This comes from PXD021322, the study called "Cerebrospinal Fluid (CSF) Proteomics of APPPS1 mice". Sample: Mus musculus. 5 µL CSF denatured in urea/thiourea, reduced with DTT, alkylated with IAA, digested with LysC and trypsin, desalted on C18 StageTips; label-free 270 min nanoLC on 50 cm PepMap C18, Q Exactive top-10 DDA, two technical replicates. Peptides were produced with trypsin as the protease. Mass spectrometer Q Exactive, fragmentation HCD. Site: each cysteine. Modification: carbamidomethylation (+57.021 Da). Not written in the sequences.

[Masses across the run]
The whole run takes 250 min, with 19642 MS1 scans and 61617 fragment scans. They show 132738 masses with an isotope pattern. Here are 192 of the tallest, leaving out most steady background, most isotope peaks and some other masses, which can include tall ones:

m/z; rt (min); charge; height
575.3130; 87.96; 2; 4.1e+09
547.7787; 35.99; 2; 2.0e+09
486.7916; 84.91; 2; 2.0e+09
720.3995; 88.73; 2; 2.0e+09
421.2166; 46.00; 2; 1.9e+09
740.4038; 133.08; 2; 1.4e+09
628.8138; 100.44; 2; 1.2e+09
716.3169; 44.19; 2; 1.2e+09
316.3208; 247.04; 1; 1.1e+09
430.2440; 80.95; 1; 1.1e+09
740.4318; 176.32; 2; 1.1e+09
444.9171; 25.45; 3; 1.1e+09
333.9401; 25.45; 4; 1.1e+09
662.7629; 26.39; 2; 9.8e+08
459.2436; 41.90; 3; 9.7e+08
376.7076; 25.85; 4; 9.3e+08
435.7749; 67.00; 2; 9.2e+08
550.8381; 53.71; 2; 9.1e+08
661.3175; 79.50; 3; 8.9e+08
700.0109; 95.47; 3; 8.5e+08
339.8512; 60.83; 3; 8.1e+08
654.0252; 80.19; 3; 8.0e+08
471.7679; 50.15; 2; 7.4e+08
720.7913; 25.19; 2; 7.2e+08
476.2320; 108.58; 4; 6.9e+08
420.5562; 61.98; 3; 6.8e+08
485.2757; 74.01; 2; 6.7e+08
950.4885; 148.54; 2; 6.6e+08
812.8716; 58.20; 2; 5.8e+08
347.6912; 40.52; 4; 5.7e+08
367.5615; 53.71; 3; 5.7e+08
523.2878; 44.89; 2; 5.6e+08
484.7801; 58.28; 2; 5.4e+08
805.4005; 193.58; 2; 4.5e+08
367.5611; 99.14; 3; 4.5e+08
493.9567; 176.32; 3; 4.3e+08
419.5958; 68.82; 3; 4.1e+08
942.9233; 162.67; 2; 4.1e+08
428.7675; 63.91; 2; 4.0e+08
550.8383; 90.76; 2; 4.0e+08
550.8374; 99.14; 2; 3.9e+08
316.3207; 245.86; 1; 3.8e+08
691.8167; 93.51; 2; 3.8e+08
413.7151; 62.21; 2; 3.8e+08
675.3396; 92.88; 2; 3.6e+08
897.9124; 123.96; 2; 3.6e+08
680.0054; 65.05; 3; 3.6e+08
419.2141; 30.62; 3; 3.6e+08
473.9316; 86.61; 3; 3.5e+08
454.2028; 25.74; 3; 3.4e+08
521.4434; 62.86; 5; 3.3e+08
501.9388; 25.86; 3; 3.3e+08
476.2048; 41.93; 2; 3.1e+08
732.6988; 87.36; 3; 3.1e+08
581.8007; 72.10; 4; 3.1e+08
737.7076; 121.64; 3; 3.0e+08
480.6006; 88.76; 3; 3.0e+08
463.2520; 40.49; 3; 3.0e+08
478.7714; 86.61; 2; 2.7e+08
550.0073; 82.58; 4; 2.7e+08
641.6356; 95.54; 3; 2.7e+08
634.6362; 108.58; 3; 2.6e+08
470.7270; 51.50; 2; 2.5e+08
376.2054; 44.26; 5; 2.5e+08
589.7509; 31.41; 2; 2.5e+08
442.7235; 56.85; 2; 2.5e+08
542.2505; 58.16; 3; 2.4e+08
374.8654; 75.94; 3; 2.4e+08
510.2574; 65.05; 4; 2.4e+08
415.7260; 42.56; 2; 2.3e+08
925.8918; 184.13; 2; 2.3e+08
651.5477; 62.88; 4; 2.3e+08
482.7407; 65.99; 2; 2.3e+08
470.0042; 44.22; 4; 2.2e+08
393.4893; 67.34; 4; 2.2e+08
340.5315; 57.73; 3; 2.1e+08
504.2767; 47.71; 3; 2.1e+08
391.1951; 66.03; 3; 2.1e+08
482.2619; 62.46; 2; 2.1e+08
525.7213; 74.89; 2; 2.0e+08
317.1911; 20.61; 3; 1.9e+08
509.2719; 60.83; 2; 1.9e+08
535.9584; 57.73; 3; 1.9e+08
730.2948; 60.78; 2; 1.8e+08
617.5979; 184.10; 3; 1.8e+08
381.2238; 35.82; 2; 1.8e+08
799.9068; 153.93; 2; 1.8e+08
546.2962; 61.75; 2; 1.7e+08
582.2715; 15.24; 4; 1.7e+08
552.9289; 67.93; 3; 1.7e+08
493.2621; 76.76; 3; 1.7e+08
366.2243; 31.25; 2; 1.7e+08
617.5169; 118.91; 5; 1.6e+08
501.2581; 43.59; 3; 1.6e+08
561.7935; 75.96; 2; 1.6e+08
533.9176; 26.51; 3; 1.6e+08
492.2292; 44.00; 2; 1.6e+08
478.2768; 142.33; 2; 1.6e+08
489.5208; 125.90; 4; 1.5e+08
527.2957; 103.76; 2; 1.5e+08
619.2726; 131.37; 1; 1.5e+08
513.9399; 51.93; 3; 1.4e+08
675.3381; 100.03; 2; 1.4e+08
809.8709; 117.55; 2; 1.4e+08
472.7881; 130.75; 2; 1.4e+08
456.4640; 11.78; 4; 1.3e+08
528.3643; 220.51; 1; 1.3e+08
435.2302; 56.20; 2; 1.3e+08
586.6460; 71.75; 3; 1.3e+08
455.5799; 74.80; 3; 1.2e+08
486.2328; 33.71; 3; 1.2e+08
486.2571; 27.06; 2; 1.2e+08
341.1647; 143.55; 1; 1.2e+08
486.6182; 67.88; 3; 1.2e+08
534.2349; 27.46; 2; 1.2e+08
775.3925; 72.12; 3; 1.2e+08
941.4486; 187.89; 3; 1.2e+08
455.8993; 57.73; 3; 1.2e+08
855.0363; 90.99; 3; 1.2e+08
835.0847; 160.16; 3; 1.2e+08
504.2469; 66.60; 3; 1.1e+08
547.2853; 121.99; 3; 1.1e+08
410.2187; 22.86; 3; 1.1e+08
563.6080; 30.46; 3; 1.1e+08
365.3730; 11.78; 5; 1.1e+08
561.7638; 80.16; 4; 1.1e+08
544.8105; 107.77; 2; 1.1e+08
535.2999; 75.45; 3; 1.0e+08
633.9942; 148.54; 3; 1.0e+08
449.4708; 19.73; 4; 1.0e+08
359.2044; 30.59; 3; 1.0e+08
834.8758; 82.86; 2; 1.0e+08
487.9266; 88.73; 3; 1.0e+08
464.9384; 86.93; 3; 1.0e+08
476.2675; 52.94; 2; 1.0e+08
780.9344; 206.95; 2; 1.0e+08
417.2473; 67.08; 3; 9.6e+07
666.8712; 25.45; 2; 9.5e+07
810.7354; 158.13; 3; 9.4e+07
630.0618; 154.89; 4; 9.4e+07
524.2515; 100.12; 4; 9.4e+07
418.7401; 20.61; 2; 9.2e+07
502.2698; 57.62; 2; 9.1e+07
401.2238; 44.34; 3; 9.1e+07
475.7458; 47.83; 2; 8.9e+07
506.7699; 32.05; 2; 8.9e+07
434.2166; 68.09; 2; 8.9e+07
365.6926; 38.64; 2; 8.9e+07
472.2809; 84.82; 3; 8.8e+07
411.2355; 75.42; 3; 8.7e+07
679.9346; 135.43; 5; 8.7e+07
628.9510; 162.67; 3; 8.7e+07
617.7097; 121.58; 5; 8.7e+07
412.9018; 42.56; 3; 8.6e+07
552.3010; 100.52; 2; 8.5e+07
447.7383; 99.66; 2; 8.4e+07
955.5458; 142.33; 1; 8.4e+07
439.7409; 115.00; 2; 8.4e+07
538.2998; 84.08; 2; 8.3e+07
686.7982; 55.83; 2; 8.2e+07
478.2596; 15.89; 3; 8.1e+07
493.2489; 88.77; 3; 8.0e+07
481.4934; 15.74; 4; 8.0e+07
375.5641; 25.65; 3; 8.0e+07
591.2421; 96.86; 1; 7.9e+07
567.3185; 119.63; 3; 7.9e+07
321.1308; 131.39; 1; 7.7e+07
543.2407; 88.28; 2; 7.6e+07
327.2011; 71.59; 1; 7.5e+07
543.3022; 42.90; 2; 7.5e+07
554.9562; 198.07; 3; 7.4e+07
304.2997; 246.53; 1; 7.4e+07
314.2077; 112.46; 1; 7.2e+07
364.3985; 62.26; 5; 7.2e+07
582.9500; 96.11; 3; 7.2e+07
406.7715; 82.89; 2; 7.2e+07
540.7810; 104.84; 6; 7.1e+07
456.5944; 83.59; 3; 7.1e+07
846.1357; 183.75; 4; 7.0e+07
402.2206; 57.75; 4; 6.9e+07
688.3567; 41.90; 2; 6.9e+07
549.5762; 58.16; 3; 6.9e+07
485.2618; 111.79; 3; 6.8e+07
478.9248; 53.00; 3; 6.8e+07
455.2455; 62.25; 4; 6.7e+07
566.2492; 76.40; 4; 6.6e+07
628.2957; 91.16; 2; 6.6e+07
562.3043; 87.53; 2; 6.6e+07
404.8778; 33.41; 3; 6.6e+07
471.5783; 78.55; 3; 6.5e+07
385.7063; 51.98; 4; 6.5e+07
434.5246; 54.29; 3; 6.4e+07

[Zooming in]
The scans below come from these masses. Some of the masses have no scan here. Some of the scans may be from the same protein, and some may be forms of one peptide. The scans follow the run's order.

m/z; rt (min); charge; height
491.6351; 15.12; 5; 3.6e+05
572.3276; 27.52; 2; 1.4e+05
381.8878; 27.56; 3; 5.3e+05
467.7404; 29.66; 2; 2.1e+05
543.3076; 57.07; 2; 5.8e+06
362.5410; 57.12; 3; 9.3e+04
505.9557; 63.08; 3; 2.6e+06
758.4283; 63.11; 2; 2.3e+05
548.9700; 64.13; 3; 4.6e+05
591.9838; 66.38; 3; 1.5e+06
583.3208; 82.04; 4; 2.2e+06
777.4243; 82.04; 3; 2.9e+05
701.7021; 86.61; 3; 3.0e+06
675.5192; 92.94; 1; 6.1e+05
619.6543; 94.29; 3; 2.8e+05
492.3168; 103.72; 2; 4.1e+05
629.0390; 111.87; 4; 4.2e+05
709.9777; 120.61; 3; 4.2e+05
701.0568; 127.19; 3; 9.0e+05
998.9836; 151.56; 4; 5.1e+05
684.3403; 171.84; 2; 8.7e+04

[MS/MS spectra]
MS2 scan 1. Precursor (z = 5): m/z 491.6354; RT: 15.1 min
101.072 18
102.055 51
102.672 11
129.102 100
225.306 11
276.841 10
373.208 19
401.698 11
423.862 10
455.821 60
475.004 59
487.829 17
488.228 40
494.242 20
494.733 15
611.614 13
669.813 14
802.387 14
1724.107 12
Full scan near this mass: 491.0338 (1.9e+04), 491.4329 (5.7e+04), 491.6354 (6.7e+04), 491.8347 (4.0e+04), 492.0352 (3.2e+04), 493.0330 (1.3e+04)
Peaks accounted for: -
Ranked matches: not identified

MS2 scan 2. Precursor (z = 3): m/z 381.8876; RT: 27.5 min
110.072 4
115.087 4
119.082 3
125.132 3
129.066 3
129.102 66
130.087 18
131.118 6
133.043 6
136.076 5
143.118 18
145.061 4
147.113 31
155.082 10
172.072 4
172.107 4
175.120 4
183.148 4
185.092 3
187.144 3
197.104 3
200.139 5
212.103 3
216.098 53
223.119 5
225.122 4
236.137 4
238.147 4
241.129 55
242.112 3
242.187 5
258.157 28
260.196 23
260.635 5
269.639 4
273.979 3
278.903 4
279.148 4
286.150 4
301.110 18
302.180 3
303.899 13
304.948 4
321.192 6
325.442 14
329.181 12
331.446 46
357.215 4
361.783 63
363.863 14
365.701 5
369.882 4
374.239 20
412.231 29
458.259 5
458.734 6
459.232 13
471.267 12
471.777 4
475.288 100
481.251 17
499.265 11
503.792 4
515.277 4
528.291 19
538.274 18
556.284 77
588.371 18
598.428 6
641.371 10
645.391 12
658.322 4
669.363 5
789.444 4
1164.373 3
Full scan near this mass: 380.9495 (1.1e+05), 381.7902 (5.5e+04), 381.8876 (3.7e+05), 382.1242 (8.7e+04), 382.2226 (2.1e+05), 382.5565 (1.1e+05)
Peaks accounted for: 147.113 is y1; 260.196 is y2; 374.239 is y3; 475.288 is y4; 238.147 is y4++; 588.371 is y5; 645.391 is y6; 789.444 is y8; 258.157 is b2; 412.231 is b4; 499.265 is b5; 556.284 is b6; 669.363 is b7; 129.102 is y1-H2O; 130.087 is y1-NH3; 242.187 is y2-H2O; 357.215 is y3-NH3; 458.259 is y4-NH3; 241.129 is b2-NH3; 481.251 is b5-H2O; 538.274 is b6-H2O; 269.639 is b6-H2O++; 471.267 is a5; 528.291 is a6; 641.371 is a7; 145.061 is int. GS; 155.082 is int. PG; 216.098 is int. TN; 242.112 is int. PGS; 329.181 is int. LTN
Ranked matches:
1. TRPGSGLTNIK, probability 0.99
Source protein: Amyloid-beta precursor protein (App, P12023)

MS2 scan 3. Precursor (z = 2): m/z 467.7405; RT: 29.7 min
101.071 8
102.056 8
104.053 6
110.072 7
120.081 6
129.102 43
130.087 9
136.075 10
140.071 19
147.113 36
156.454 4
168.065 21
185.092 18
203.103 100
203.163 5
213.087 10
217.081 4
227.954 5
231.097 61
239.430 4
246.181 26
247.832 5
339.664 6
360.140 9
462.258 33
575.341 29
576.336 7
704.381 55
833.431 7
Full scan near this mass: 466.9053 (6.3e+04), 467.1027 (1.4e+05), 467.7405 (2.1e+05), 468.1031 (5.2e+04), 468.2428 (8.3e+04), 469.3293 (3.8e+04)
Peaks accounted for: 147.113 is y1; 246.181 is y2; 462.258 is y4; 575.341 is y5; 704.381 is y6; 833.431 is y7; 231.097 is b2; 360.140 is b3; 129.102 is y1-H2O; 130.087 is y1-NH3; 213.087 is b2-H2O; 203.103 is a2; 217.081 is int. SE; 102.056 is imm E
Ranked matches:
1. TEEISEVK, probability 0.99
Source protein: Amyloid-beta precursor protein (App, P12023)

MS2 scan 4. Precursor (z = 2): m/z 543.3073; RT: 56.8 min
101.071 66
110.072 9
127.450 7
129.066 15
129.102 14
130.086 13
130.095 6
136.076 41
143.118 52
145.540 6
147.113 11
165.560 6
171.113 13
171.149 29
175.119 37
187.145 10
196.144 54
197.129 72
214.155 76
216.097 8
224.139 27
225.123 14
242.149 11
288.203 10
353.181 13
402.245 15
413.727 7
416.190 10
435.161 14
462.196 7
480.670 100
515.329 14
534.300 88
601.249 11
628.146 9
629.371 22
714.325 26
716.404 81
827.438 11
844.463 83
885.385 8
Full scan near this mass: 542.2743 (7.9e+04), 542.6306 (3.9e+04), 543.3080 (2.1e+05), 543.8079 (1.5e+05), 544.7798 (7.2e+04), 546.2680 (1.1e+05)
Peaks accounted for: 175.119 is y1; 288.203 is y2; 402.245 is y3; 515.329 is y4; 629.371 is y5; 716.404 is y6; 844.463 is y7; 242.149 is b2; 827.438 is y7-NH3; 413.727 is y7-H2O++; 224.139 is b2-H2O; 225.123 is b2-NH3; 353.181 is b3-NH3; 101.071 is a1; 214.155 is a2; 534.300 is precursor-H2O++; 216.097 is int. QS
Ranked matches:
1. QIQSNLNIR, probability 0.99
Source protein: Lymphocyte antigen 86 (Ly86, O88188)

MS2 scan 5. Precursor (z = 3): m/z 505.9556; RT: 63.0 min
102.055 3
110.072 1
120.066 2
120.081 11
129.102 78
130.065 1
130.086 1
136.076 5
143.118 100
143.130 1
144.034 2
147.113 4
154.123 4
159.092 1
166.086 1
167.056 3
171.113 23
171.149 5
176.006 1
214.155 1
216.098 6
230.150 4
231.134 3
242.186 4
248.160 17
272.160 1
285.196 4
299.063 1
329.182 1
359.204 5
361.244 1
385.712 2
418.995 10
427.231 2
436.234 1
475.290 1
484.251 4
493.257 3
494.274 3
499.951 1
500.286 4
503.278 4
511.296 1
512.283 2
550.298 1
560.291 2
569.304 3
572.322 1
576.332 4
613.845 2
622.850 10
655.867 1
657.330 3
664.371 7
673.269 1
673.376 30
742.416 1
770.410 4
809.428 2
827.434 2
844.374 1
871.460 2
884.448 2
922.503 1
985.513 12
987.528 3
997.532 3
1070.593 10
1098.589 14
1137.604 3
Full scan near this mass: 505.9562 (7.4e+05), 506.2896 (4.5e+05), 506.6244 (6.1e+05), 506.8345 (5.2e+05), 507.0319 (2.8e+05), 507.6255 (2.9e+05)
Peaks accounted for: 120.066 is y1; 248.160 is y2; 361.244 is y3; 475.290 is y4; 576.332 is y5; 987.528 is y10; 494.274 is y10++; 572.322 is y11++; 622.850 is y12++; 673.376 is y13++; 171.113 is b2; 272.160 is b3; 770.410 is b8; 385.712 is b8++; 827.434 is b9; 102.055 is y1-H2O; 230.150 is y2-H2O; 231.134 is y2-NH3; 613.845 is y12-H2O++; 664.371 is y13-H2O++; 511.296 is b5-H2O; 512.283 is b5-NH3; 809.428 is b9-H2O; 922.503 is b10-H2O; 1137.604 is b12-H2O; 569.304 is b12-H2O++; 143.118 is a2; 742.416 is a8; 499.951 is precursor-H2O+++; 500.286 is precursor-NH3+++; 216.098 is int. TN; 242.186 is int. IK; 329.182 is int. LTN; 359.204 is int. TTR
Ranked matches:
1. GLTTRPGSGLTNIKT, probability 0.99
Source protein: Amyloid-beta precursor protein (App, P12023)

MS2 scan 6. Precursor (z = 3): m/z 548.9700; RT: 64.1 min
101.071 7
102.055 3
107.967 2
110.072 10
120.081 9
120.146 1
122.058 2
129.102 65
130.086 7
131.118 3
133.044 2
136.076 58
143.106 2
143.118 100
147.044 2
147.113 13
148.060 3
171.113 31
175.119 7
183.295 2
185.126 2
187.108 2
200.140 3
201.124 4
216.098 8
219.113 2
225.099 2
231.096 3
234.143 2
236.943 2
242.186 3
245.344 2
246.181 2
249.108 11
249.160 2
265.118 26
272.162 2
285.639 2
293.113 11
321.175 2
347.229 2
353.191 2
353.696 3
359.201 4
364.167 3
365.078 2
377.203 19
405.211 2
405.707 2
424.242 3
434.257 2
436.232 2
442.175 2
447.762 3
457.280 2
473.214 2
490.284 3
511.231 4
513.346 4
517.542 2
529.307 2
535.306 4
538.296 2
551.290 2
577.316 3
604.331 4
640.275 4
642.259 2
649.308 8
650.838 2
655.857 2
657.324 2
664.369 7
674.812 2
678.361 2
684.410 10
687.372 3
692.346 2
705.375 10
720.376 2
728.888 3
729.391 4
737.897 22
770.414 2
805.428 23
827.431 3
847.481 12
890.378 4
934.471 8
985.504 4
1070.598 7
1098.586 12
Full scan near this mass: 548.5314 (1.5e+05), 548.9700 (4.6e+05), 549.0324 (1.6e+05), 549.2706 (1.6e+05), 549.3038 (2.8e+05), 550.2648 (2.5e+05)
Compared with scan 5, the neutral mass is about 129.04 Da heavier. Recurring here: scan 5's b2, b3, b8 and b9. Moved by the same mass: scan 5's y1 to 249.108 (y2 here), y2 to 377.203 (y3 here), y3 to 490.284 (y4 here), y4 to 604.331 (y5 here), y5 to 705.375 (y6 here).
Peaks accounted for: 148.060 is y1; 249.108 is y2; 377.203 is y3; 490.284 is y4; 604.331 is y5; 705.375 is y6; 353.191 is y6++; 687.372 is y13++; 737.897 is y14++; 171.113 is b2; 272.162 is b3; 529.307 is b5; 770.414 is b8; 827.431 is b9; 231.096 is y2-H2O; 1098.586 is y11-H2O; 678.361 is y13-H2O++; 728.888 is y14-H2O++; 729.391 is y14-NH3++; 405.211 is b9-H2O++; 405.707 is b9-NH3++; 143.118 is a2; 359.201 is int. TTR; 457.280 is int. TNIK; 102.055 is imm E
Ranked matches:
1. GLTTRPGSGLTNIKTE, probability 0.99
Source protein: Amyloid-beta precursor protein (App, P12023)

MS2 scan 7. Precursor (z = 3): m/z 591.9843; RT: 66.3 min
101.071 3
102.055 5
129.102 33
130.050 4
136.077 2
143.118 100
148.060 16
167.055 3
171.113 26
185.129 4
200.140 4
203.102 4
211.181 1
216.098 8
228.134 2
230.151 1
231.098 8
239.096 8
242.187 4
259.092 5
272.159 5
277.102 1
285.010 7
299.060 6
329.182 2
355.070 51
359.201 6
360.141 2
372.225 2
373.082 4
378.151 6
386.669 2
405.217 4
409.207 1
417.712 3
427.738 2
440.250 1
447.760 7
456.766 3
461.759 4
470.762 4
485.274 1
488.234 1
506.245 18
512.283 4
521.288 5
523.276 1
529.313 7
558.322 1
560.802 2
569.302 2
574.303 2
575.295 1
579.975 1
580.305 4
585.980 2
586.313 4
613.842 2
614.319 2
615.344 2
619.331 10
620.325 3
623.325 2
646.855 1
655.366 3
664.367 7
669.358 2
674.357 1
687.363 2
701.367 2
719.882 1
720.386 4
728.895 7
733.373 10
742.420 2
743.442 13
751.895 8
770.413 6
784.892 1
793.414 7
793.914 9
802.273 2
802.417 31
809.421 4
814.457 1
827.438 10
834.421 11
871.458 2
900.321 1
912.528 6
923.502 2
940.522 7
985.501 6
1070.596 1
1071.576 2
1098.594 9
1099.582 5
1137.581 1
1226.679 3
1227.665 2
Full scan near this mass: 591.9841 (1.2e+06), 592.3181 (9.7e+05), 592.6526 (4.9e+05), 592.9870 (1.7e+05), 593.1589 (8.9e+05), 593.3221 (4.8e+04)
Against scan 6, the neutral mass is about 129.04 Da heavier. Shared peaks include scan 6's b2, b3, b5, b8, b9 and y1. Moved by the same mass: scan 6's y2 to 378.151 (y3 here), y3 to 506.245 (y4 here), y4 to 619.331 (y5 here), y5 to 733.373 (y6 here), y6 to 834.421 (y7 here).
Peaks accounted for: 148.060 is y1; 277.102 is y2; 378.151 is y3; 506.245 is y4; 619.331 is y5; 733.373 is y6; 834.421 is y7; 417.712 is y7++; 623.325 is y12++; 701.367 is y13++; 751.895 is y14++; 802.417 is y15++; 171.113 is b2; 272.159 is b3; 529.313 is b5; 770.413 is b8; 827.438 is b9; 940.522 is b10; 470.762 is b10++; 521.288 is b11++; 130.050 is y1-H2O; 259.092 is y2-H2O; 360.141 is y3-H2O; 488.234 is y4-H2O; 614.319 is y12-H2O++; 793.414 is y15-H2O++; 512.283 is b5-NH3; 809.421 is b9-H2O; 405.217 is b9-H2O++; 923.502 is b10-NH3; 461.759 is b10-H2O++; 569.302 is b12-H2O++; 143.118 is a2; 742.420 is a8; 912.528 is a10; 585.980 is precursor-H2O+++; 586.313 is precursor-NH3+++; 200.140 is int. NI-CO; 203.102 is int. TT; 216.098 is int. TN; 228.134 is int. NI; 230.151 is int. KT; 231.098 is int. TE; 242.187 is int. IK; 329.182 is int. LTN; 359.201 is int. TTR; 102.055 is imm E; 793.914 is y15-H2O++ isotope
Ranked matches:
1. GLTTRPGSGLTNIKTEE, probability 0.99
Source protein: Amyloid-beta precursor protein (App, P12023)

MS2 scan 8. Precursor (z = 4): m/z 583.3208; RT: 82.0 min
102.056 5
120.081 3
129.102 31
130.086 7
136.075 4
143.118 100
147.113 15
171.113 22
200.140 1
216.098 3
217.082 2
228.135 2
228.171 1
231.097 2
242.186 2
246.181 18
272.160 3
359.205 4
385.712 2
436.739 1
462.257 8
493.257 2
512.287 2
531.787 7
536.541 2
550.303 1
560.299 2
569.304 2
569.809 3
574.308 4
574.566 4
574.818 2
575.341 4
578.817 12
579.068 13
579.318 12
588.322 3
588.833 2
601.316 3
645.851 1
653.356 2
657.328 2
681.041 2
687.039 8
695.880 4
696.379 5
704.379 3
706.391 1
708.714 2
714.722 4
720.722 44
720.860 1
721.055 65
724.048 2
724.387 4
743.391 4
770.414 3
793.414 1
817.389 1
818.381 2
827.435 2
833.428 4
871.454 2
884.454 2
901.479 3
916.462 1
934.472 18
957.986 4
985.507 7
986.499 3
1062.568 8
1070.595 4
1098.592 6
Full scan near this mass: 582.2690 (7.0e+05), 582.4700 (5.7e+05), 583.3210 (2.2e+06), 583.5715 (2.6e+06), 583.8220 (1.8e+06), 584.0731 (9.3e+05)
Compared with scan 7, the neutral mass is about 556.32 Da heavier. Recurring here: that scan's b2, b3, b8 and b9. Shifted by that mass, divided by the ion's charge: that scan's y1 to 704.379 (y6 here), y2 to 833.428 (y7 here), y3 to 934.472 (y8 here), y4 to 1062.568 (y9 here), y7++ to 695.880 (y12++ here).
Peaks accounted for: 147.113 is y1; 246.181 is y2; 462.257 is y4; 575.341 is y5; 704.379 is y6; 833.428 is y7; 934.472 is y8; 1062.568 is y9; 531.787 is y9++; 695.880 is y12++; 901.479 is y17++; 601.316 is y17+++; 653.356 is y18+++; 687.039 is y19+++; 720.722 is y20+++; 171.113 is b2; 272.160 is b3; 770.414 is b8; 385.712 is b8++; 827.435 is b9; 129.102 is y1-H2O; 130.086 is y1-NH3; 228.171 is y2-H2O; 916.462 is y8-H2O; 579.318 is y10-H2O++; 512.287 is b5-NH3; 569.304 is b12-H2O++; 143.118 is a2; 578.817 is precursor-H2O++++; 579.068 is precursor-NH3++++; 200.140 is int. NI-CO; 216.098 is int. TN; 217.082 is int. SE; 228.135 is int. NI; 231.097 is int. TE; 242.186 is int. IK; 359.205 is int. TTR; 102.056 is imm E; 696.379 is y12++ isotope; 721.055 is y20+++ isotope
Ranked matches:
1. GLTTRPGSGLTNIKTEEISEVK, probability 0.99
Source protein: Amyloid-beta precursor protein (App, P12023)

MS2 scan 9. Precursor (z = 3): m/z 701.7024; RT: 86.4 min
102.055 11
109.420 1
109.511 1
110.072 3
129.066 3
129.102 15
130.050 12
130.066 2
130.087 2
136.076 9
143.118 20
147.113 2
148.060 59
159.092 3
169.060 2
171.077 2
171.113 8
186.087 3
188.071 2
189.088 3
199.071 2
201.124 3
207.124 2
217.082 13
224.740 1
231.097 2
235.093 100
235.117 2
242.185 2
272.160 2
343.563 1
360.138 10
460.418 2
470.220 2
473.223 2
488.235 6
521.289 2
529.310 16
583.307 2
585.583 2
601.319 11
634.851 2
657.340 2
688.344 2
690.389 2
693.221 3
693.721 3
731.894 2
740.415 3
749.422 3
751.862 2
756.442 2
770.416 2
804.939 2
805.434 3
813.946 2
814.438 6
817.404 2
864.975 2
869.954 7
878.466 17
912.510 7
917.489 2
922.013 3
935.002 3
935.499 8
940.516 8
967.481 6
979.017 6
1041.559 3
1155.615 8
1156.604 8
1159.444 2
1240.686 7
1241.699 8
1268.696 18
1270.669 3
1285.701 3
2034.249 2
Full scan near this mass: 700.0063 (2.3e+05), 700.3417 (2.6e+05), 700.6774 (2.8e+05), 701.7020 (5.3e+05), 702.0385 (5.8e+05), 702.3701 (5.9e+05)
Compared with scan 8, this peptide measures about 227.17 Da lighter. The peaks in common include that scan's b2, b3 and b8. Shifted by that mass: that scan's y4 to 235.093 (y2 here).
Peaks accounted for: 148.060 is y1; 235.093 is y2; 171.113 is b2; 272.160 is b3; 529.310 is b5; 770.416 is b8; 940.516 is b10; 521.289 is b11++; 1155.615 is b12; 1268.696 is b13; 634.851 is b13++; 749.422 is b15++; 813.946 is b16++; 878.466 is b17++; 935.002 is b18++; 130.050 is y1-H2O; 217.082 is y2-H2O; 690.389 is b14-NH3++; 740.415 is b15-H2O++; 804.939 is b16-H2O++; 805.434 is b16-NH3++; 869.954 is b17-NH3++; 143.118 is a2; 201.124 is int. IS; 231.097 is int. TE; 242.185 is int. IK; 360.138 is int. TEE; 473.223 is int. TEEI; 488.235 is int. KTEE; 102.055 is imm E
Ranked matches:
1. GLTTRPGSGLTNIKTEEISE, probability 0.99
Source protein: Amyloid-beta precursor protein (App, P12023)

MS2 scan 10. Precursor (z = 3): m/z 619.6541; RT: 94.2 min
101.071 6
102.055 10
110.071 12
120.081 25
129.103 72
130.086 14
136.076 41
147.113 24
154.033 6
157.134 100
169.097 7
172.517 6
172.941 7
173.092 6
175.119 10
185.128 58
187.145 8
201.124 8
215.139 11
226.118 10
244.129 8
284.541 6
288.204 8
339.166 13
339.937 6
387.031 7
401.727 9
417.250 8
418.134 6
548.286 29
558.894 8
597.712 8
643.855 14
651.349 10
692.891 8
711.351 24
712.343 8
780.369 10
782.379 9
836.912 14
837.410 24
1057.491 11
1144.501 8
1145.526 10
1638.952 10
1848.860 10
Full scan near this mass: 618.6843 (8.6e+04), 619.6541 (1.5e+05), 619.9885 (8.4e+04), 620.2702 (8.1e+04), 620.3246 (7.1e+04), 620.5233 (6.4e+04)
Peaks accounted for: 175.119 is y1; 288.204 is y2; 417.250 is y3; 548.286 is y4; 711.351 is y5; 782.379 is y6; 1057.491 is y9; 780.369 is y14++; 836.912 is y15++; 185.128 is b2; 712.343 is b14-NH3++; 157.134 is a2; 173.092 is int. TA; 187.145 is int. LT-CO; 215.139 is int. LT; 244.129 is int. DK; 102.055 is imm E; 136.076 is imm Y; 837.410 is y15++ isotope
Ranked matches:
1. AILTADKSSSTAYMELR, probability 0.80
2. ATLTVDKASSTAYMELR, probability 0.15
More than one sequence is compatible with the scan.
Source protein: a variant or close relative of Gamma heavy chain variable region (IgG1 anti-TS1 VH, Q5F2I1), if the peptide is right

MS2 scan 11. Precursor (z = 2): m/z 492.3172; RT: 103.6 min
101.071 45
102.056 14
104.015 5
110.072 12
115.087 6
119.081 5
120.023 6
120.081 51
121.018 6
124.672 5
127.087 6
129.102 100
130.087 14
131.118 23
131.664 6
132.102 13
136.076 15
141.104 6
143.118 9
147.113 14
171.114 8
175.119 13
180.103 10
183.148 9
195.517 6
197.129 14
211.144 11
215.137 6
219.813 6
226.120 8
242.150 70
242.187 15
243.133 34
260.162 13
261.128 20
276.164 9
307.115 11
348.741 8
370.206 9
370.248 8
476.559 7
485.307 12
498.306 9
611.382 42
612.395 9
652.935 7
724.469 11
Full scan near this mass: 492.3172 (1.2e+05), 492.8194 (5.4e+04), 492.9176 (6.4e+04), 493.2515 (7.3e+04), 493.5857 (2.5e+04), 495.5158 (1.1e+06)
Peaks accounted for: 132.102 is y1; 260.162 is y2; 242.187 is b2; 370.248 is b3; 611.382 is b6; 724.469 is b7; 242.150 is y2-H2O; 243.133 is y2-NH3; 101.071 is imm Q
Ranked matches:
1. LKQIGALQL, probability 0.80
2. other, probability 0.20
Source protein: Glutaredoxin-1 (Glrx, Q9QUH0), if the peptide is right

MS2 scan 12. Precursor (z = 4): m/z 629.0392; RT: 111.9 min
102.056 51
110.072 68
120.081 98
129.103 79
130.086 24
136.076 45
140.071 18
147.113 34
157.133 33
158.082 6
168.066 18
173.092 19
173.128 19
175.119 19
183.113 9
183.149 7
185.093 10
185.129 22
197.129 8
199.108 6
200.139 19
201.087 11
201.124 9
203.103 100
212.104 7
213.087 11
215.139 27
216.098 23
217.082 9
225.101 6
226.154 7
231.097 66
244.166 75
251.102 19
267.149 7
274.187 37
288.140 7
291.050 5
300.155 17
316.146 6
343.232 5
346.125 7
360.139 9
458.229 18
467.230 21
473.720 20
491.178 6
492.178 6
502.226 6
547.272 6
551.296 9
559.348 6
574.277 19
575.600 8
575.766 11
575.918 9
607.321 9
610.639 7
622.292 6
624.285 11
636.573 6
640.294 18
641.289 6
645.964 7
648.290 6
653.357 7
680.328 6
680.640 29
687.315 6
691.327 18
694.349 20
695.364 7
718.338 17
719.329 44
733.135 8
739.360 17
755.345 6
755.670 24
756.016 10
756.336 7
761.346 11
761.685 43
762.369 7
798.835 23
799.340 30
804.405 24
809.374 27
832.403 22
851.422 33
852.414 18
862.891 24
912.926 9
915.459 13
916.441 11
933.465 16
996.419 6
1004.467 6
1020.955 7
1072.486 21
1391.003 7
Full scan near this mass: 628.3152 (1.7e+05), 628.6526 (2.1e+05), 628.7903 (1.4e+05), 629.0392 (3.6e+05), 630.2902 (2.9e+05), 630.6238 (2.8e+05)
Peaks accounted for: 175.119 is y1; 274.187 is y2; 607.321 is y5; 694.349 is y6; 809.374 is y7; 473.720 is y8++; 316.146 is y8+++; 502.226 is y9++; 575.766 is y10++; 640.294 is y11++; 798.835 is y14++; 862.891 is y15++; 575.600 is y15+++; 680.640 is y18+++; 718.338 is y19+++; 761.346 is y20+++; 231.097 is b2; 360.139 is b3; 755.345 is b13++; 213.087 is b2-H2O; 203.103 is a2; 624.285 is precursor-H2O++++; 102.056 is imm E; 110.072 is imm H; 120.081 is imm F; 761.685 is y20+++ isotope; 799.340 is y14++ isotope
Ranked matches:
1. TEEISEVKMDAEFGHDSGFEVR isolated at M+1, probability 0.99
Source protein: Amyloid-beta precursor protein (App, P12023)

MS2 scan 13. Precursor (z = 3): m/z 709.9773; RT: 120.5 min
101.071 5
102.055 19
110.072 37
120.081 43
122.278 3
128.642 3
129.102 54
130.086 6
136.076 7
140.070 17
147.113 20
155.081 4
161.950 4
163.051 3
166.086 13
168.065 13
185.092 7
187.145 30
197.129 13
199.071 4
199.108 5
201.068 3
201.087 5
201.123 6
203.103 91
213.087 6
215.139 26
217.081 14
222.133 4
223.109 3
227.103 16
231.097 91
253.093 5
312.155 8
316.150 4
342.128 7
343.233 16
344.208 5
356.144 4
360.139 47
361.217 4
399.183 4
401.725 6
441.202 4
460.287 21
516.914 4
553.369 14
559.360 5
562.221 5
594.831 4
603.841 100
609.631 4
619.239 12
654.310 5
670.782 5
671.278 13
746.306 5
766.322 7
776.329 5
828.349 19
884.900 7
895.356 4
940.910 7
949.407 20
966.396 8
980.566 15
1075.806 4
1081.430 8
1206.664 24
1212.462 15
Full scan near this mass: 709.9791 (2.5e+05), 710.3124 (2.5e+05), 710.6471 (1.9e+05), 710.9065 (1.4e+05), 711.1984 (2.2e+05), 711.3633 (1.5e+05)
Peaks accounted for: 166.086 is y1; 223.109 is y2; 562.221 is y5; 619.239 is y6; 766.322 is y7; 895.356 is y8; 966.396 is y9; 1081.430 is y10; 1212.462 is y11; 670.782 is y12++; 828.349 is y15++; 884.900 is y16++; 949.407 is y17++; 231.097 is b2; 360.139 is b3; 776.329 is y14-NH3++; 940.910 is y17-NH3++; 213.087 is b2-H2O; 342.128 is b3-H2O; 671.278 is b6-H2O; 203.103 is a2; 199.071 is int. SE-H2O; 201.087 is int. AE; 201.123 is int. IS; 217.081 is int. SE; 253.093 is int. HD; 316.150 is int. SEV; 102.055 is imm E; 110.072 is imm H; 120.081 is imm F
Ranked matches:
1. TEEISEVKMDAEFGHDSGF, probability 0.99
Source protein: Amyloid-beta precursor protein (App, P12023)

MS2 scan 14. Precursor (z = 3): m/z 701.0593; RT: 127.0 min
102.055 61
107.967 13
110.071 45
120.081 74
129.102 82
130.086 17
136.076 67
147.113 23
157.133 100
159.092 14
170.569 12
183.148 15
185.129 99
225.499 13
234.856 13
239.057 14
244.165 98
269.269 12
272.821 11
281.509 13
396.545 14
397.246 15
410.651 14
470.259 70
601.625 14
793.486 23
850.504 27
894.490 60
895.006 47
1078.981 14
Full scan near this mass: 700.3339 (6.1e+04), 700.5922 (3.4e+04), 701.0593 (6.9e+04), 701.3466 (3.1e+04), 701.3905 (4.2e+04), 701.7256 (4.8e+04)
Peaks accounted for: 147.113 is y1; 244.165 is y2; 470.259 is y4; 793.486 is y7; 397.246 is y7++; 850.504 is y8; 894.490 is y16++; 185.129 is b2; 129.102 is y1-H2O; 130.086 is y1-NH3; 157.133 is a2; 102.055 is imm E
Ranked matches:
1. ALEPLEKDNQLGPLLPEPK, probability 0.90
Source protein: Proline-rich acidic protein 1 (Prap1, Q80XD8)

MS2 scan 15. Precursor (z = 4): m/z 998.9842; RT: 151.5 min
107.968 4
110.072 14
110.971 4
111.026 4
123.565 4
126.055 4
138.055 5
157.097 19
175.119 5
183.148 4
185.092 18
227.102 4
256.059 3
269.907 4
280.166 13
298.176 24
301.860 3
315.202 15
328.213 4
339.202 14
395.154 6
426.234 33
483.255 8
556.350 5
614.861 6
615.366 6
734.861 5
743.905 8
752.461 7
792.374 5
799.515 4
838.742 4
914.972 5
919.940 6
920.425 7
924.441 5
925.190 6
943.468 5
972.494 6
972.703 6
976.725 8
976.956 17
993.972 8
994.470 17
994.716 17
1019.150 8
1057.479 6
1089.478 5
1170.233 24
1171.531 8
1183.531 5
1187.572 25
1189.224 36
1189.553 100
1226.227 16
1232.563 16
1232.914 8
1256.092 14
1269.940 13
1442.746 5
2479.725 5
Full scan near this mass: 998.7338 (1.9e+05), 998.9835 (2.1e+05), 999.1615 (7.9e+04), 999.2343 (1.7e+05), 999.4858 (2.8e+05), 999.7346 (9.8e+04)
Peaks accounted for: 175.119 is y1; 614.861 is y10++; 743.905 is y12++; 914.972 is y15++; 972.494 is y16++; 1187.572 is y20++; 1256.092 is y21++; 1170.233 is y30+++; 1189.224 is y31+++; 976.725 is y34++++; 185.092 is b2; 298.176 is b3; 426.234 is b4; 483.255 is b5; 280.166 is b3-H2O; 920.425 is b9-NH3; 157.097 is a2; 993.972 is precursor-H2O++++; 227.102 is int. PE; 339.202 is int. PLQ; 110.072 is imm H; 615.366 is y10++ isotope; 1189.553 is y31+++ isotope
Ranked matches:
1. SPLQGPELDLDSIDHPMSDDVQDEEVPQSRPILYR isolated at M+2, probability 0.90
Source protein: Proline-rich acidic protein 1 (Prap1, Q80XD8)

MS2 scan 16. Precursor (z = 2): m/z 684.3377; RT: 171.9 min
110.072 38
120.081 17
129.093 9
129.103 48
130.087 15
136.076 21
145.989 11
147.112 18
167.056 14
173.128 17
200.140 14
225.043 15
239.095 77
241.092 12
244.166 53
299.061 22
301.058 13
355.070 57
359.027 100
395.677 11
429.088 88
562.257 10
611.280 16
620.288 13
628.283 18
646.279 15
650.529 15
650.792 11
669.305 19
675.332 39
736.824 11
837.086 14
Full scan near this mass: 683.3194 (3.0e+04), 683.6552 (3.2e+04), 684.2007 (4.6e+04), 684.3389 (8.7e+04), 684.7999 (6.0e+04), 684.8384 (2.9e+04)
Peaks accounted for: -
Ranked matches: none found

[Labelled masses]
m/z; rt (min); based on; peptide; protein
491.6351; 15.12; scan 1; no label; -
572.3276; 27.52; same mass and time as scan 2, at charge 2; TRPGSGLTNIK; App
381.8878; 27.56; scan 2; TRPGSGLTNIK; App
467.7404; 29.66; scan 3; TEEISEVK; App
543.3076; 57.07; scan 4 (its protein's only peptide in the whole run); QIQSNLNIR; Ly86 (rests on one peptide)
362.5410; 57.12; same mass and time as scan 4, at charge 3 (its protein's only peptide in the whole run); QIQSNLNIR; Ly86 (rests on one peptide)
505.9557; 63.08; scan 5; GLTTRPGSGLTNIKT; App
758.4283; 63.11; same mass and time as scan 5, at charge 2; GLTTRPGSGLTNIKT; App
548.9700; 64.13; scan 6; GLTTRPGSGLTNIKTE; App
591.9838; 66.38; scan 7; GLTTRPGSGLTNIKTEE; App
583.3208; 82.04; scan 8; GLTTRPGSGLTNIKTEEISEVK; App
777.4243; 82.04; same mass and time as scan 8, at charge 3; GLTTRPGSGLTNIKTEEISEVK; App
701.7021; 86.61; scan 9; GLTTRPGSGLTNIKTEEISE; App
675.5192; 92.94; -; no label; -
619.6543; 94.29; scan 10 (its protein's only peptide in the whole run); AILTADKSSSTAYMELR (uncertain); a variant or close relative of IgG1 anti-TS1 VH, if the peptide is right (rests on one peptide)
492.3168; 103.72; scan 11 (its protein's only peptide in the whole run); LKQIGALQL (uncertain); Glrx, if the peptide is right (rests on one peptide)
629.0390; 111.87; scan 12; TEEISEVKMDAEFGHDSGFEVR isolated at M+1; App
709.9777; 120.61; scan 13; TEEISEVKMDAEFGHDSGF; App
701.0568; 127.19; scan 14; ALEPLEKDNQLGPLLPEPK; Prap1
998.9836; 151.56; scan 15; SPLQGPELDLDSIDHPMSDDVQDEEVPQSRPILYR isolated at M+2; Prap1
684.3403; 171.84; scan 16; no label; -

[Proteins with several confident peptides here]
- Scans 2, 3, 5, 6, 7, 8, 9, 12 and 13: 9 peptides of Amyloid-beta precursor protein (App, P12023). These scans cover residues 649-684 of its 770 residues.
- Scans 14 and 15: 2 peptides of Proline-rich acidic protein 1 (Prap1, Q80XD8). These scans cover residues 49-67 and 95-129 of its 149 residues.